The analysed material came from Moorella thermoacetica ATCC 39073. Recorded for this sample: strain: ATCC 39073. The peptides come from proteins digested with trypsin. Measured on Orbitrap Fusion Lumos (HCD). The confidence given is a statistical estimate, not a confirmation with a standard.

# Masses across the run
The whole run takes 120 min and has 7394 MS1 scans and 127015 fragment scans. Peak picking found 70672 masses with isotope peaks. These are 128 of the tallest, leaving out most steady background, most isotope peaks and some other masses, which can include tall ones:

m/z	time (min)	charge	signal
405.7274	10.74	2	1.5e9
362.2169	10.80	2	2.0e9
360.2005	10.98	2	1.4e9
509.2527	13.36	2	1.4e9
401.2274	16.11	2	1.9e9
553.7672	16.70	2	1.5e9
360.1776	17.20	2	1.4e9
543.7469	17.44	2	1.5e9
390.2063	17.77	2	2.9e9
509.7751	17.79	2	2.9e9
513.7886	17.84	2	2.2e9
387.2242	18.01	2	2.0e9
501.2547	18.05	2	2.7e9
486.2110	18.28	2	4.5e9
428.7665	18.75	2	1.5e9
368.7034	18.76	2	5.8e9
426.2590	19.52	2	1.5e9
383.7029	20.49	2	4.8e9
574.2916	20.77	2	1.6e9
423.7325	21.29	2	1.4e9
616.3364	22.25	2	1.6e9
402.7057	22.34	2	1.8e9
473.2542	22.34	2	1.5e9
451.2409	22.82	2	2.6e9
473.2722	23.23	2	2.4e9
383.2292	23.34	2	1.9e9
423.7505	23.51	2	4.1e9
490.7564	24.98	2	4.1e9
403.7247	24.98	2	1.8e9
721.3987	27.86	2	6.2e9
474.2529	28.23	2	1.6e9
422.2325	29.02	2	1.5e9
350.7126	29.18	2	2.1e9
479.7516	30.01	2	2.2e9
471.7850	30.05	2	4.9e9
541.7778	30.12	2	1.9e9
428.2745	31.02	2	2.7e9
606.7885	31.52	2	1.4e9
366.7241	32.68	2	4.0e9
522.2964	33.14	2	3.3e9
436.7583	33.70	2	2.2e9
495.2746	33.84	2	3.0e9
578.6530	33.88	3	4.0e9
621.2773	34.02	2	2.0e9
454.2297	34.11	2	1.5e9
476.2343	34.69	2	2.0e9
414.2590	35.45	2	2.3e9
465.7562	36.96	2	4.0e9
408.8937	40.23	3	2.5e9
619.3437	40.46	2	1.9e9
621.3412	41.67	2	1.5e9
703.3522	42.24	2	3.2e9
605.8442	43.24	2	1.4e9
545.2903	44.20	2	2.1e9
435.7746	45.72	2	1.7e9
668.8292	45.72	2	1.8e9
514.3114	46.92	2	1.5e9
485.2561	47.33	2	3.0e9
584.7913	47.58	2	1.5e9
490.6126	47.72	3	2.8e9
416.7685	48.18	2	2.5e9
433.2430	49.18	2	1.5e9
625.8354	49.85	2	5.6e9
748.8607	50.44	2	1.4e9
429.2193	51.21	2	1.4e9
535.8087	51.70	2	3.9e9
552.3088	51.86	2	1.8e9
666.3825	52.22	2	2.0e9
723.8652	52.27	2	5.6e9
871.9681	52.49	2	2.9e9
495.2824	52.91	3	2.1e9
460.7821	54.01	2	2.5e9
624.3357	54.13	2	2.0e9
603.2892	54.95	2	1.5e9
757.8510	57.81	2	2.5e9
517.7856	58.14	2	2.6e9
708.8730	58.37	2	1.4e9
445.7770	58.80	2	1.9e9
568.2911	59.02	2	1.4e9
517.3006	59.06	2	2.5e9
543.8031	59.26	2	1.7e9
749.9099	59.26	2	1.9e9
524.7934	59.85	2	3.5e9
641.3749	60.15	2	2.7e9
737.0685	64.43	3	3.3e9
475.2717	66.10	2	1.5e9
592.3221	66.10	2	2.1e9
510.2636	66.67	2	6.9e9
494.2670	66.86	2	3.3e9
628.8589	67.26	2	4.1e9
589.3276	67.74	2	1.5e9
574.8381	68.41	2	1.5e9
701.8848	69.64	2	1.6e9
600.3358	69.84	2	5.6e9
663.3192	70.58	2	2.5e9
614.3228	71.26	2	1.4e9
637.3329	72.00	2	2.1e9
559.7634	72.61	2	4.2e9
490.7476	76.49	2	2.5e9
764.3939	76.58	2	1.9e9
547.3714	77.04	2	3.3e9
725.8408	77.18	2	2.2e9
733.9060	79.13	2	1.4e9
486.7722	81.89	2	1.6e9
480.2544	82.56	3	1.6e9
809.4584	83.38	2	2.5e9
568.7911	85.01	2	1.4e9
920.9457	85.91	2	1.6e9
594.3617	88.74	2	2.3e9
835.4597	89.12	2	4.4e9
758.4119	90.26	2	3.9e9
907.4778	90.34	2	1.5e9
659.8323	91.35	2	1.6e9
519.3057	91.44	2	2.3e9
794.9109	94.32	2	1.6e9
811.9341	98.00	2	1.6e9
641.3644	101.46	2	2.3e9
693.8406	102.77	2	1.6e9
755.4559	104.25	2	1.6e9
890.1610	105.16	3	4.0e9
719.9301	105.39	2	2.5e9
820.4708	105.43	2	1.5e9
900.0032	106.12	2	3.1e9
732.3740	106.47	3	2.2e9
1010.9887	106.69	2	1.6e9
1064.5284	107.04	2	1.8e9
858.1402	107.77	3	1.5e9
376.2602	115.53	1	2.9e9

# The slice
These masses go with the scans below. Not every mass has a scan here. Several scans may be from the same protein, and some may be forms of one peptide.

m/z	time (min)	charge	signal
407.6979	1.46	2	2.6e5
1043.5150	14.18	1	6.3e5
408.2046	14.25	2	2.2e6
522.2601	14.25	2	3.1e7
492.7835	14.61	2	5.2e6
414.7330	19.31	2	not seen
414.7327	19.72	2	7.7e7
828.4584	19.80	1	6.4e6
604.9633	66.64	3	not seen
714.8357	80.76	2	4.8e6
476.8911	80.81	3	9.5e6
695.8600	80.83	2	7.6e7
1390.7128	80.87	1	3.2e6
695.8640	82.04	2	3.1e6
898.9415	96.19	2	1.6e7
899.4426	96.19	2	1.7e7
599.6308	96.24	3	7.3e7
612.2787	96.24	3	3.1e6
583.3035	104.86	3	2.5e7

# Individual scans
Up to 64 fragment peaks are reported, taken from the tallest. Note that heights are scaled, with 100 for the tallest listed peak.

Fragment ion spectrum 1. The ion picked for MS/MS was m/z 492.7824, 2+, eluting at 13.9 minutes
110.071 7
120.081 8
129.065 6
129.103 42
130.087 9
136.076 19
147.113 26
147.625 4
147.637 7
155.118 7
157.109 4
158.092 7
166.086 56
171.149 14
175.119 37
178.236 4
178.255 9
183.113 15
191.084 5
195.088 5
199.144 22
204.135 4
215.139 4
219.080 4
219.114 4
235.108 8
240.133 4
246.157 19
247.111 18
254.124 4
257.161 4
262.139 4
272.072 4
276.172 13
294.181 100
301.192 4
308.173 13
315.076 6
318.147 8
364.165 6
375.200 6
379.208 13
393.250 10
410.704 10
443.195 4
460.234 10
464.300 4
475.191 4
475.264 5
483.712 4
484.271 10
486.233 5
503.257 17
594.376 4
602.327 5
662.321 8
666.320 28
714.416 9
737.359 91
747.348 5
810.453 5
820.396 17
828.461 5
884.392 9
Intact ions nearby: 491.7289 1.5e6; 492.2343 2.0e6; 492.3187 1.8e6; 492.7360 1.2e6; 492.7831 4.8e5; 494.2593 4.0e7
Ion assignments: 175.119 y1, 484.271 p-NH3++, 714.416 y6, 158.092 y1-NH3, 810.453 b7, 828.461 y7, 254.124 b2-NH3, 157.109 y1-H2O, 594.376 b5
Candidate: RNPIISER - 0.90
Probable co-eluting peptide: VM(ox)AYQEAR, 2+, precursor 492.23. Ions: 246.157 y2, 247.111 b2, 318.147 b3, 375.200 y3, 503.257 y4, 666.320 y5, 737.359 y6, 884.392 y7

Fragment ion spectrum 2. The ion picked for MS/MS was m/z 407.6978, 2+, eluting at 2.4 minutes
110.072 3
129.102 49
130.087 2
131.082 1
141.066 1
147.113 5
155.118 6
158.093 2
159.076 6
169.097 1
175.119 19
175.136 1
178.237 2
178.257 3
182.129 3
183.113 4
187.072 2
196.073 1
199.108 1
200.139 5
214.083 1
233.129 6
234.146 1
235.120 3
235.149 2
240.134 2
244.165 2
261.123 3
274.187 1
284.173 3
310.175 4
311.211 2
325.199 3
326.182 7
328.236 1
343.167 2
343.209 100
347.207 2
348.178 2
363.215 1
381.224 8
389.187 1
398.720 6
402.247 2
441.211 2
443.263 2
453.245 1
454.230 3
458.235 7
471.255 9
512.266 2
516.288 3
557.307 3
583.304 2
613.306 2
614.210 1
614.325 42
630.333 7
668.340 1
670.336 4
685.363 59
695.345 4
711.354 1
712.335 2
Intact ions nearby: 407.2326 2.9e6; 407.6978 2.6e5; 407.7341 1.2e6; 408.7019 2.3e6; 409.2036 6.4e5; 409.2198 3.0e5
Ion assignments: 129.102 y1-H2O, 381.224 y3, 147.113 y1, 670.336 y6, 110.072 immonium H, 284.173 y2, 512.266 y4, 130.087 y1-NH3, 583.304 y5, 214.083 b3-H2O, 363.215 y3-H2O
Candidate: GSSAMPHK - 0.90
Probable co-eluting peptide: KAGVDPAR, 2+, precursor 407.23. Ions: 175.119 y1, 200.139 b2, 343.209 y3, 458.235 y4, 471.255 b5, 557.307 y5, 614.325 y6, 685.363 y7

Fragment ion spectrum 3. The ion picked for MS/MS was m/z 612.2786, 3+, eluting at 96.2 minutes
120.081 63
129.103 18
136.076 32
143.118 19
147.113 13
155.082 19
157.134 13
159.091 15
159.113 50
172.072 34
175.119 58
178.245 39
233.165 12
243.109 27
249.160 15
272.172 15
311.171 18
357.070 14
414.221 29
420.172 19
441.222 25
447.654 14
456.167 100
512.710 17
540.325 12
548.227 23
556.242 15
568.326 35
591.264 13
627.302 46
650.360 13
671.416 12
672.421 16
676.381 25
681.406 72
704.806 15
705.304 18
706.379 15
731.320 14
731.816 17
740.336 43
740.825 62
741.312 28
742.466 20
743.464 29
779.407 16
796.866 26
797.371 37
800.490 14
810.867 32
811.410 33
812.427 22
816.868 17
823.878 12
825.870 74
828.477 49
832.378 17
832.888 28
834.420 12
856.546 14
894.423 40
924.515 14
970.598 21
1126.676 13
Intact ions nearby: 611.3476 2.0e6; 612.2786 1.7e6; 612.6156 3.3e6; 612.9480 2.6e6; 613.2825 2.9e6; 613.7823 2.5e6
Ion assignments: 175.119 y1, 627.302 y4, 797.371 y13++ isotope, 172.072 b2, 243.109 b3, 796.866 y13++, 441.222 y3, 705.304 y11++ isotope, 832.378 y14++, 731.816 y12-NH3++, 159.091 immonium W, 704.806 y11++, 731.320 y12-H2O++, 924.515 y7, 823.878 y14-NH3++
Candidate: GNALAAMEDIALWHER, carrying a calcium ion in place of two protons (+37.947 Da) at an undetermined site - 0.90

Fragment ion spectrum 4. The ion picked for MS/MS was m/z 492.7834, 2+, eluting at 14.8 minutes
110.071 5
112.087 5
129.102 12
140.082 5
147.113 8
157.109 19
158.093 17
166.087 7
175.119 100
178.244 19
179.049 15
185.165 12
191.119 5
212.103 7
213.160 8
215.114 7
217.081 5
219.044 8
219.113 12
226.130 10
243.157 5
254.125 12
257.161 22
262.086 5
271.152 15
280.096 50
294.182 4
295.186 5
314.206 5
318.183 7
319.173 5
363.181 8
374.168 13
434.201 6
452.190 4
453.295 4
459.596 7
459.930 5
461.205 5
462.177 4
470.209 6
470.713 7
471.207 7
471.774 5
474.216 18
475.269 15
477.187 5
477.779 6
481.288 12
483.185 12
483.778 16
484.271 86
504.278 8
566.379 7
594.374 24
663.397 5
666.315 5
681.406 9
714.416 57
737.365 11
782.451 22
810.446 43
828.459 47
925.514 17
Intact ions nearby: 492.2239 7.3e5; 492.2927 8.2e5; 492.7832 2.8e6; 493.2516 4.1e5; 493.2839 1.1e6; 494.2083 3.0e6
Same precursor as scan 1. Shared peaks include scan 1's b5, b7, y1, y6 and y7.
Ion assignments: 175.119 y1, 484.271 p-NH3++, 714.416 y6, 828.459 y7, 810.446 b7, 594.374 b5, 782.451 a7, 157.109 y1-H2O, 158.093 y1-NH3, 483.778 p-H2O++, 271.152 b2, 374.168 y3-NH3, 481.288 b4, 254.125 b2-NH3, 681.406 b6, 504.278 y4, 212.103 int(NP), 566.379 a5, 314.206 int(IIS), 217.081 int(SE), 112.087 immonium R-NH3, 243.157 a2, 663.397 b6-H2O, 453.295 a4
Candidate: RNPIISER - 0.99

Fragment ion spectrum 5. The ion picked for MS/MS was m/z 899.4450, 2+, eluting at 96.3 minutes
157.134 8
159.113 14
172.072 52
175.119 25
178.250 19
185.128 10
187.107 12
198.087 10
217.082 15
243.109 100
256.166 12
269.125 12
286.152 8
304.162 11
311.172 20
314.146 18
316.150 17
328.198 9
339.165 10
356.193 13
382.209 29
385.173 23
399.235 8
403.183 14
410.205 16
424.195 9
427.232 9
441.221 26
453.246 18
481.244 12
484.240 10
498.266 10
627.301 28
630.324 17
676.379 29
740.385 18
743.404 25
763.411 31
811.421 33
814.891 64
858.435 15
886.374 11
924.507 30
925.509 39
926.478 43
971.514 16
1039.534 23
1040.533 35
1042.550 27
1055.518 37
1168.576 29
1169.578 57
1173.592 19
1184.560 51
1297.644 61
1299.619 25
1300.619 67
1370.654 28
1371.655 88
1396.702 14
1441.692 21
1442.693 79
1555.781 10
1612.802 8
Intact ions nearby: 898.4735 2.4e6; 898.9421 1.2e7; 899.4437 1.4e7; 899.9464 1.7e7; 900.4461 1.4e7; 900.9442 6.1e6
Ion assignments: 243.109 b3, 1371.655 y11 isotope, 1442.693 y12 isotope, 1300.619 y10 isotope, 1169.578 y9 isotope, 172.072 b2, 925.509 y7 isotope, 1040.533 y8 isotope, 811.421 y6, 924.507 y7, 1168.576 y9, 627.301 y4, 1370.654 y11, 441.221 y3, 175.119 y1, 1299.619 y10, 1039.534 y8, 1441.692 y12, 740.385 y5, 410.205 b5-NH3, 356.193 b4, 481.244 b6-NH3, 256.166 int(ALA), 304.162 y2, 339.165 b4-NH3, 498.266 b6, 424.195 y3-NH3, 427.232 b5, 328.198 a4, 286.152 y2-H2O, 399.235 a5
Candidate: GNALAAMEDIALWHER with an M+1 precursor - 0.98

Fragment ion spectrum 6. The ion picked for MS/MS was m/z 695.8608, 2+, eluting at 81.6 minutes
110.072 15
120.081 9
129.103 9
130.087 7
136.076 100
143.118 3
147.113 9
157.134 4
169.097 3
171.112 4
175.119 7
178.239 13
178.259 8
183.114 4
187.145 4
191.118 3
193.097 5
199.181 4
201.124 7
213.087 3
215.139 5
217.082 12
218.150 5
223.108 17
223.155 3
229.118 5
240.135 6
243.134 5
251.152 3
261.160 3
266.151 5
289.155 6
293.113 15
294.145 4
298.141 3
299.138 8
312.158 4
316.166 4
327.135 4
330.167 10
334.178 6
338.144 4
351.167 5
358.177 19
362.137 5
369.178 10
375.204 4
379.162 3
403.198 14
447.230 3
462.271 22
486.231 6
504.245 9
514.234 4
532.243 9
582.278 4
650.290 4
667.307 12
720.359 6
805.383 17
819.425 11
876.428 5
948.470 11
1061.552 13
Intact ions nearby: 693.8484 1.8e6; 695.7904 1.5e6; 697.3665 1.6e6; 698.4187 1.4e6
Ion assignments: 462.271 y4, 1061.552 y9, 217.082 b2, 948.470 y8, 819.425 y7, 330.167 b3, 147.113 y1, 129.103 y1-H2O, 120.081 immonium F, 130.087 y1-NH3, 201.124 y2-NH3, 720.359 y6, 218.150 y2, 312.158 b3-H2O, 316.166 int(PFA)
Candidate: TDILEVEEPFAK - 0.99

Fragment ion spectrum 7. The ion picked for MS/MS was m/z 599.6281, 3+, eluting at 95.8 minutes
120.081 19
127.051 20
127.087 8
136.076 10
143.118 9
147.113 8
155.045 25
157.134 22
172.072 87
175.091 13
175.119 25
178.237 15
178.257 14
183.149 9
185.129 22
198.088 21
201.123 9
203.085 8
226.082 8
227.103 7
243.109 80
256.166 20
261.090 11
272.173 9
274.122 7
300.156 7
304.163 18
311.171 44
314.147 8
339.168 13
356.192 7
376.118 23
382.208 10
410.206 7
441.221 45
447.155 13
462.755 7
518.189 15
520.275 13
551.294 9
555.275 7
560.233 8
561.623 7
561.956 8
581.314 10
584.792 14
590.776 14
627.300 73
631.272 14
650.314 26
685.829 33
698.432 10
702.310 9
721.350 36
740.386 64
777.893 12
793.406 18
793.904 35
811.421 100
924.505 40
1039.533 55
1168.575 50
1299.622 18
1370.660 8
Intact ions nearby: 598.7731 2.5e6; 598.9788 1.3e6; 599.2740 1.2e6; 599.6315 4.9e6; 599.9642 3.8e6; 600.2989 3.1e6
Against scan 3, this peptide measures about 37.95 Da lighter. Recurring here: that scan's b2, b3, y1, y3, y4 and y7. Moved by the same mass, divided by the ion's charge: that scan's y11++ to 685.829, y13++ to 777.893.
Ion assignments: 811.421 y6, 172.072 b2, 243.109 b3, 627.300 y4, 740.386 y5, 1039.533 y8, 1168.575 y9, 441.221 y3, 924.505 y7, 721.350 y12++, 685.829 y11++, 650.314 y10++, 155.045 b2-NH3, 175.119 y1, 376.118 int(MED), 157.134 int(AL-CO), 185.129 int(AL), 256.166 int(ALA), 793.406 y6-H2O, 1299.622 y10, 304.163 y2, 584.792 y9++, 447.155 int(AMED), 175.091 int(AM-CO), 339.168 b4-NH3, 520.275 y8++, 777.893 y13++, 261.090 int(ME), 226.082 b3-NH3, 203.085 int(AM), 1370.660 y11, 410.206 b5-NH3, 462.755 y7++, 274.122 int(AAM), 356.192 b4, 300.156 int(DIA)
Candidate: GNALAAMEDIALWHER - 0.99

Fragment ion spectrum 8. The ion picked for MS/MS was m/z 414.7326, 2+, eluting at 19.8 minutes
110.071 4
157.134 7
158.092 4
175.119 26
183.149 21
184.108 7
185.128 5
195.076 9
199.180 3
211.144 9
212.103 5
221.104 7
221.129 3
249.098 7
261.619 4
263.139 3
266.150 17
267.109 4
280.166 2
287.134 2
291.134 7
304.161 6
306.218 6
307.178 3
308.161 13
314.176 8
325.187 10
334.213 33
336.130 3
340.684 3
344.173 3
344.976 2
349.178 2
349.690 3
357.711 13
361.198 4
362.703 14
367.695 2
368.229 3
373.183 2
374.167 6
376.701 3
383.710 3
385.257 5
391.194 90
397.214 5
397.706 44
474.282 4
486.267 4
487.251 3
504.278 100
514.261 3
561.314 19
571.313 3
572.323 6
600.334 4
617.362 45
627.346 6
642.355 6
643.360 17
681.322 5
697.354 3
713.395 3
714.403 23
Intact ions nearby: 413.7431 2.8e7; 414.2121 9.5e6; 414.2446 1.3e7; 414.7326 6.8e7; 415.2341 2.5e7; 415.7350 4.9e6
Against scan 4, the neutral mass is about 156.10 Da lighter. Shared peaks include that scan's y1 and y4. Shifted by that mass: scan 4's b4 to 325.187 (b3 here).
Ion assignments: 504.278 y4, 391.194 y3, 617.362 y5, 175.119 y1, 183.149 int(PI-CO), 308.161 b3-NH3, 357.711 y6++, 325.187 b3, 195.076 b2-NH3, 211.144 int(PI), 184.108 a2, 374.167 y3-NH3, 304.161 y2, 212.103 b2, 486.267 y4-H2O, 158.092 y1-NH3, 600.334 y5-NH3, 307.178 b3-H2O, 487.251 y4-NH3, 373.183 y3-H2O, 287.134 y2-NH3
Candidate: NPIISER - 0.99

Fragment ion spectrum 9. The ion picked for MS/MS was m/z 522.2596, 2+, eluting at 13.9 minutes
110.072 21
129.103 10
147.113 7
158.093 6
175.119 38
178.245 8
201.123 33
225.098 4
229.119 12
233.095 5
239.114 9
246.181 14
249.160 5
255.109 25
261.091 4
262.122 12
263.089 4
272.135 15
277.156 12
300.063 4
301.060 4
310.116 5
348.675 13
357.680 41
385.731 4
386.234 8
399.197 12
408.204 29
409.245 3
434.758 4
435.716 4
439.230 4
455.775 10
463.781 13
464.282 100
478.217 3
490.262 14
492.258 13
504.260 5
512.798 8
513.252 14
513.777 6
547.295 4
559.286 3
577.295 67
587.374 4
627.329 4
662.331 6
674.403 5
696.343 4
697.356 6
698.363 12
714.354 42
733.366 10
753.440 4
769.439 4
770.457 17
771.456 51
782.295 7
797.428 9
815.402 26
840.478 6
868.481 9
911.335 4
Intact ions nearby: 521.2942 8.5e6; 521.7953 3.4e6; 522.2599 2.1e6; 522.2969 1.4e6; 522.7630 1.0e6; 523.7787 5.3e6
Ion assignments: 577.295 y5, 714.354 y6, 357.680 y6++, 175.119 y1, 201.123 a2, 408.204 y7++, 815.402 y7, 110.072 immonium H, 490.262 y4, 513.252 p-H2O++, 348.675 y6-H2O++, 229.119 b2, 399.197 y7-H2O++, 239.114 int(TH), 158.093 y1-NH3, 696.343 y6-H2O, 439.230 int(LTHS), 225.098 int(HS), 559.286 y5-H2O
Candidate: DLTHSSVER - 0.99

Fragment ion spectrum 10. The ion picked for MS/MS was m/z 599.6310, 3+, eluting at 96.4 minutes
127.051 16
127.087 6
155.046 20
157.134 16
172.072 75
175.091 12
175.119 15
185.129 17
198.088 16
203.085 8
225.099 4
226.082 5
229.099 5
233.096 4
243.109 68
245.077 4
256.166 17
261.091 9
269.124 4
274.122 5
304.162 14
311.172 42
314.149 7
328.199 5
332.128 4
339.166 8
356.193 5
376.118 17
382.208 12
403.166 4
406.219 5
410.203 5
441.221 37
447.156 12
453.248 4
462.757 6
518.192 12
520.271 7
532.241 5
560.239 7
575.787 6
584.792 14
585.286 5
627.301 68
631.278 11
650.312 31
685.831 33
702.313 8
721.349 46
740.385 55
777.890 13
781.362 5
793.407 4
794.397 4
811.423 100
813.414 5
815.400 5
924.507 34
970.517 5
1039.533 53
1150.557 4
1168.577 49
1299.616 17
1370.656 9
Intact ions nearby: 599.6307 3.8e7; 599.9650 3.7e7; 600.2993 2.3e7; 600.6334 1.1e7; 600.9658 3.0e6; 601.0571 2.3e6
Same precursor as scan 7. The peaks in common include scan 7's y9, y9++, y10, y10++, y11, y11++, y12++ and y13++.
Ion assignments: 811.423 y6, 172.072 b2, 627.301 y4, 243.109 b3, 740.385 y5, 1039.533 y8, 1168.577 y9, 721.349 y12++, 441.221 y3, 924.507 y7, 685.831 y11++, 650.312 y10++, 155.046 b2-NH3, 1299.616 y10, 376.118 int(MED), 256.166 int(ALA), 185.129 int(AL), 157.134 int(AL-CO), 175.119 y1, 584.792 y9++, 304.162 y2, 777.890 y13++, 175.091 int(AM-CO), 447.156 int(AMED), 1370.656 y11, 261.091 int(ME), 339.166 b4-NH3, 203.085 int(AM), 520.271 y8++, 462.757 y7++, 575.787 y9-H2O++, 410.203 b5-NH3, 226.082 b3-NH3, 274.122 int(AAM), 328.199 a4, 406.219 y6++, 813.414 y14++, 356.193 b4, 233.096 int(ME-CO), 225.099 b3-H2O, 403.166 int(AAME), 245.077 int(ED), 1150.557 y9-H2O, 794.397 y6-NH3, 793.407 y6-H2O, 332.128 int(AME)
Candidate: GNALAAMEDIALWHER - 0.99

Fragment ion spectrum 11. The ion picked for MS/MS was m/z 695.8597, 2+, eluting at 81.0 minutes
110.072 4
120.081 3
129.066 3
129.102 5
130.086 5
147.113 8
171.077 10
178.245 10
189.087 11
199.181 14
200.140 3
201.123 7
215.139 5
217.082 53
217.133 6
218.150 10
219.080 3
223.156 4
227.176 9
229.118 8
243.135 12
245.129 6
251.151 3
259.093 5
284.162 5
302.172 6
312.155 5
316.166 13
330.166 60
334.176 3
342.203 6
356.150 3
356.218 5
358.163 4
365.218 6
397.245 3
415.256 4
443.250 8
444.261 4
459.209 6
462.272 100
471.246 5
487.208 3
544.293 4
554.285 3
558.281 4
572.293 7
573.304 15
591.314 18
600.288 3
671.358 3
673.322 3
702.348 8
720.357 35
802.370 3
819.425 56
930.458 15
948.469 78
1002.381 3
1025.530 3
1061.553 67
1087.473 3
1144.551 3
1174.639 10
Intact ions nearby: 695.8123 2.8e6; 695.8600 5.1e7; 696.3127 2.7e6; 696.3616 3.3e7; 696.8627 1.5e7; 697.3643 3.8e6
The same precursor as scan 6. The peaks in common include that scan's b3, y1, y2, y4, y6, y7, y8 and y9.
Ion assignments: 462.272 y4, 948.469 y8, 1061.553 y9, 330.166 b3, 819.425 y7, 217.082 b2, 720.357 y6, 591.314 y5, 930.458 y8-H2O, 573.304 y5-H2O, 199.181 int(IL-CO), 316.166 int(PFA), 243.135 int(LE), 189.087 a2, 218.150 y2, 1174.639 y10, 227.176 int(IL), 147.113 y1, 702.348 y6-H2O, 443.250 b4, 229.118 int(DI), 572.293 b5, 201.123 y2-NH3, 245.129 int(PF), 302.172 a3, 217.133 int(PF-CO), 342.203 int(DIL), 365.218 y3, 215.139 int(LE-CO), 356.218 int(ILE), 129.102 y1-H2O, 312.155 b3-H2O, 259.093 int(EE), 471.246 int(DILE), 130.086 y1-NH3, 358.163 int(EVE), 444.261 y4-H2O, 415.256 a4, 120.081 immonium F, 200.140 y2-H2O, 487.208 int(EVEE), 554.285 b5-H2O, 671.358 b6
Candidate: TDILEVEEPFAK - 0.99

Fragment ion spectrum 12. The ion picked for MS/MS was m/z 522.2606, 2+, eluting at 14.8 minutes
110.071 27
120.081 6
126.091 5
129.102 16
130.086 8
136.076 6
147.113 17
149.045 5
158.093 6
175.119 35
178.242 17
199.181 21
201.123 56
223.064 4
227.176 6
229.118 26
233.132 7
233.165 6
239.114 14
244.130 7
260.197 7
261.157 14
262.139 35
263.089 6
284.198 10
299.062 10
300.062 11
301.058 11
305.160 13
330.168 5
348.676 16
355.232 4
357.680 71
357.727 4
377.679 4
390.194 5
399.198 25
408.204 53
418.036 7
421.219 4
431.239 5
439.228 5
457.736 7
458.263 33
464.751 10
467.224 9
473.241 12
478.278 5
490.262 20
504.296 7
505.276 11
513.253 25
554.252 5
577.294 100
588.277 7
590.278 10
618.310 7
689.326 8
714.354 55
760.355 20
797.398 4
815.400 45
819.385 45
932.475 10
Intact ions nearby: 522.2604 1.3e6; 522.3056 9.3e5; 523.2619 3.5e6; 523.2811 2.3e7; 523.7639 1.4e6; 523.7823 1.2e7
Same precursor as scan 9. Shared peaks include scan 9's b2, y1, y4, y5, y6, y6++, y7 and y7++.
Ion assignments: 577.294 y5, 357.680 y6++, 201.123 a2, 714.354 y6, 408.204 y7++, 815.400 y7, 175.119 y1, 110.071 immonium H, 229.118 b2, 513.253 p-H2O++, 399.198 y7-H2O++, 490.262 y4, 348.676 y6-H2O++, 239.114 int(TH), 464.751 y8++, 467.224 b4, 158.093 y1-NH3, 439.228 a4, 330.168 b3, 554.252 b5, 797.398 y7-H2O
Candidate: DLTHSSVER - 0.99

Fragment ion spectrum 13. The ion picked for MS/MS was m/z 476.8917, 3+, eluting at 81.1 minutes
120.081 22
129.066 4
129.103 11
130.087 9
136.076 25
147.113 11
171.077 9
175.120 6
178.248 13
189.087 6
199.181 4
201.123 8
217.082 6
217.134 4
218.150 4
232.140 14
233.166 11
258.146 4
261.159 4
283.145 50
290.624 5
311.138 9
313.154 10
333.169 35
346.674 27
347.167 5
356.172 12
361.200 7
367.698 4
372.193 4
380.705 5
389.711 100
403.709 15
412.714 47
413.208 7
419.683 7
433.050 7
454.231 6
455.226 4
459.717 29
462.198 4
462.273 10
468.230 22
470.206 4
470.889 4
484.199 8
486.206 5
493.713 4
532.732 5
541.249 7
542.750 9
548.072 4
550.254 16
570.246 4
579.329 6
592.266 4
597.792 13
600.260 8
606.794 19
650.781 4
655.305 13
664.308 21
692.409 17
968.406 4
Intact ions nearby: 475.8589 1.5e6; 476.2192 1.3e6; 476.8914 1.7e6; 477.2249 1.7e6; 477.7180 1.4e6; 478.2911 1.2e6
Against scan 6, the neutral mass is about 37.95 Da heavier. The peaks in common include scan 6's b2, y1, y2 and y4.
Ion assignments: 120.081 immonium F, 664.308 y11++, 606.794 y10++, 550.254 y9++, 655.305 y11-H2O++, 597.792 y10-H2O++, 129.103 y1-H2O, 147.113 y1, 462.273 y4, 130.087 y1-NH3, 201.123 y2-NH3, 541.249 y9-H2O++, 217.082 b2, 189.087 a2, 218.150 y2, 470.889 p-H2O+++, 493.713 y8++, 968.406 y8-H2O
Candidate: TDILEVEEPFAK and a calcium ion in place of two protons (+37.947 Da), position not fixed by the fragments - 0.90

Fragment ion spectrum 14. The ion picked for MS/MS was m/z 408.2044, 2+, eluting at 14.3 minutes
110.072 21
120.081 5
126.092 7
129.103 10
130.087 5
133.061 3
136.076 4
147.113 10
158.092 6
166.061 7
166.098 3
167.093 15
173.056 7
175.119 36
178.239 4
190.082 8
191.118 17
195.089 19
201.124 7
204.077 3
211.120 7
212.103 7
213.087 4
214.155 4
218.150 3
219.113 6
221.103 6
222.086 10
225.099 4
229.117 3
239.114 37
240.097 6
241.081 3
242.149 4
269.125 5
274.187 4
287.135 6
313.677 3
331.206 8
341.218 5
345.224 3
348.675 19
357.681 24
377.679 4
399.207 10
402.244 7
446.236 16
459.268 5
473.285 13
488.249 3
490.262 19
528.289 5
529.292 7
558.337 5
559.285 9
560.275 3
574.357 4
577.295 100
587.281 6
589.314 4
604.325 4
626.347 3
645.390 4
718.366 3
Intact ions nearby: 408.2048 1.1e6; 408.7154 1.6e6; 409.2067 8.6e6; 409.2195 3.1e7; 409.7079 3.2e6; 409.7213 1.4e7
Relative to scan 9, this peptide measures about 228.11 Da lighter. The two peak together, so the shorter may have broken off the longer in the ion source. Shared peaks include scan 9's y1, y4, y5 and y6++.
Ion assignments: 577.295 y5, 239.114 b2, 175.119 y1, 357.681 y6++, 110.072 immonium H, 490.262 y4, 348.675 y6-H2O++, 559.285 y5-H2O, 211.120 a2, 201.124 int(VE-CO), 287.135 y2-NH3, 158.092 y1-NH3, 221.103 b2-H2O, 225.099 int(HS), 229.117 int(VE)
Candidate: THSSVER - 0.95

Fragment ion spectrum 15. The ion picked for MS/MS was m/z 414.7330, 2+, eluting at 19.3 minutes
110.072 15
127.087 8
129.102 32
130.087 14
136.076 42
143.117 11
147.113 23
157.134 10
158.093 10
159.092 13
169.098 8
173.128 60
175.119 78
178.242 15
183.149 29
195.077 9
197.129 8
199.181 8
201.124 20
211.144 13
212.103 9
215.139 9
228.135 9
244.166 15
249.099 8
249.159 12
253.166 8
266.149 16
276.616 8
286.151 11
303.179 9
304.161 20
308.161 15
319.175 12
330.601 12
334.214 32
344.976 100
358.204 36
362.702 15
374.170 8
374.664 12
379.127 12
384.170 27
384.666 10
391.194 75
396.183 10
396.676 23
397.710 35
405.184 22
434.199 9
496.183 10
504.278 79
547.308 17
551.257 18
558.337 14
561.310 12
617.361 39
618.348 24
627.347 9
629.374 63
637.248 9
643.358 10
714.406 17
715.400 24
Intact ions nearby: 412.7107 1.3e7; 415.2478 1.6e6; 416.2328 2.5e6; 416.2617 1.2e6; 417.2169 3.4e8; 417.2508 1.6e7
Same precursor as scan 8 and at about the same time. The peaks in common include scan 8's b2, y1, y2, y3, y4 and y5.
Ion assignments: 504.278 y4, 175.119 y1, 391.194 y3, 617.361 y5, 304.161 y2, 308.161 b3-NH3, 286.151 y2-H2O, 158.093 y1-NH3, 212.103 b2, 195.077 b2-NH3, 374.170 y3-NH3
Candidate: NPIISER - 0.99

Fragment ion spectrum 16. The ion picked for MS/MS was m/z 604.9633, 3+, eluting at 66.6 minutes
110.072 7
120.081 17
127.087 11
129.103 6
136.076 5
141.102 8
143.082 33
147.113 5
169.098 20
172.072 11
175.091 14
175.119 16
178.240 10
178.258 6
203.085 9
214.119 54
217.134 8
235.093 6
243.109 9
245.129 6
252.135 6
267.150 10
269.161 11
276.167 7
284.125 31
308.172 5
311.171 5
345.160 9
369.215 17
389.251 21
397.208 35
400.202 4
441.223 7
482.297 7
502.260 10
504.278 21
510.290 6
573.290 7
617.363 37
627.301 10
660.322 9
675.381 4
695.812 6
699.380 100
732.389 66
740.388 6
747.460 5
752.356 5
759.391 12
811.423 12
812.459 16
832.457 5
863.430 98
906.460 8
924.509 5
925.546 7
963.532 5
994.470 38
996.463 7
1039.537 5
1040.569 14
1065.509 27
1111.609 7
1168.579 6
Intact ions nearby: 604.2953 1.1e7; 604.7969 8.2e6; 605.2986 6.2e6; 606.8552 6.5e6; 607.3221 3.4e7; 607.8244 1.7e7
Compared with scan 10, this peptide measures about 16.00 Da heavier. The peaks in common include that scan's y1, y3, y4, y5, y6, y7, y8 and y9.
Ion assignments: 397.208 y6-H2O++, 175.119 y1, 811.423 y6, 172.072 b2, 627.301 y4, 243.109 b3, 441.223 y3, 110.072 immonium H, 1168.579 y9, 740.388 y5, 924.509 y7, 1039.537 y8
Candidate: GNALAAM(ox)EDIALWHER - 0.90
Probable co-eluting peptide: AAAMMDIDLTR, 2+, precursor 604.29. Ions: 143.082 b2, 214.119 b3, 276.167 y2, 345.160 b4, 389.251 y3, 504.278 y4, 617.363 y5, 732.389 y6, 863.430 y7, 994.470 y8, 1065.509 y9

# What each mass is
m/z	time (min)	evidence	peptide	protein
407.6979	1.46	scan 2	GSSAMPHK	Adenylosuccinate lyase (Q2RGU1)
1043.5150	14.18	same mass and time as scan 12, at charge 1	DLTHSSVER	Adenylosuccinate lyase (Q2RGU1)
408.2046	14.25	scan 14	THSSVER	Adenylosuccinate lyase (Q2RGU1)
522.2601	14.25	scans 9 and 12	DLTHSSVER	Adenylosuccinate lyase (Q2RGU1)
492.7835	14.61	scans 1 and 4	RNPIISER	Adenylosuccinate lyase (Q2RGU1)
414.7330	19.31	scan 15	NPIISER	Adenylosuccinate lyase (Q2RGU1)
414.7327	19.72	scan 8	NPIISER	Adenylosuccinate lyase (Q2RGU1)
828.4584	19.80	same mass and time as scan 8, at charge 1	NPIISER	Adenylosuccinate lyase (Q2RGU1)
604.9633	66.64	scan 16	GNALAAM(ox)EDIALWHER	Adenylosuccinate lyase (Q2RGU1)
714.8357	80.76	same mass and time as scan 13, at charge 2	TDILEVEEPFAK with a calcium ion in place of two protons (+37.947 Da) (unlocalised)	Adenylosuccinate lyase (Q2RGU1)
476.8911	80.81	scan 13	TDILEVEEPFAK, carrying a calcium ion in place of two protons (+37.947 Da) at an undetermined site	Adenylosuccinate lyase (Q2RGU1)
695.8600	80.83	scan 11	TDILEVEEPFAK	Adenylosuccinate lyase (Q2RGU1)
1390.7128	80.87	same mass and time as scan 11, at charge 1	TDILEVEEPFAK	Adenylosuccinate lyase (Q2RGU1)
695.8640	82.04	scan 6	TDILEVEEPFAK	Adenylosuccinate lyase (Q2RGU1)
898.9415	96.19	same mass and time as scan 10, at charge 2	GNALAAMEDIALWHER	Adenylosuccinate lyase (Q2RGU1)
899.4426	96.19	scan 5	GNALAAMEDIALWHER with an M+1 precursor	Adenylosuccinate lyase (Q2RGU1)
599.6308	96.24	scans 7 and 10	GNALAAMEDIALWHER	Adenylosuccinate lyase (Q2RGU1)
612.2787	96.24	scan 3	GNALAAMEDIALWHER with a calcium ion in place of two protons (+37.947 Da); the site is not settled	Adenylosuccinate lyase (Q2RGU1)
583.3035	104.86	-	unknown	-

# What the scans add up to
- Scans 1, 2, 3, 4, 5, 6, 7, 8, 9, 10, 11, 12, 13, 14, 15 and 16: 7 peptides of Adenylosuccinate lyase (Moth_2052, Q2RGU1). These scans cover residues 246-257, 261-276 and 286-310 of its 431 residues.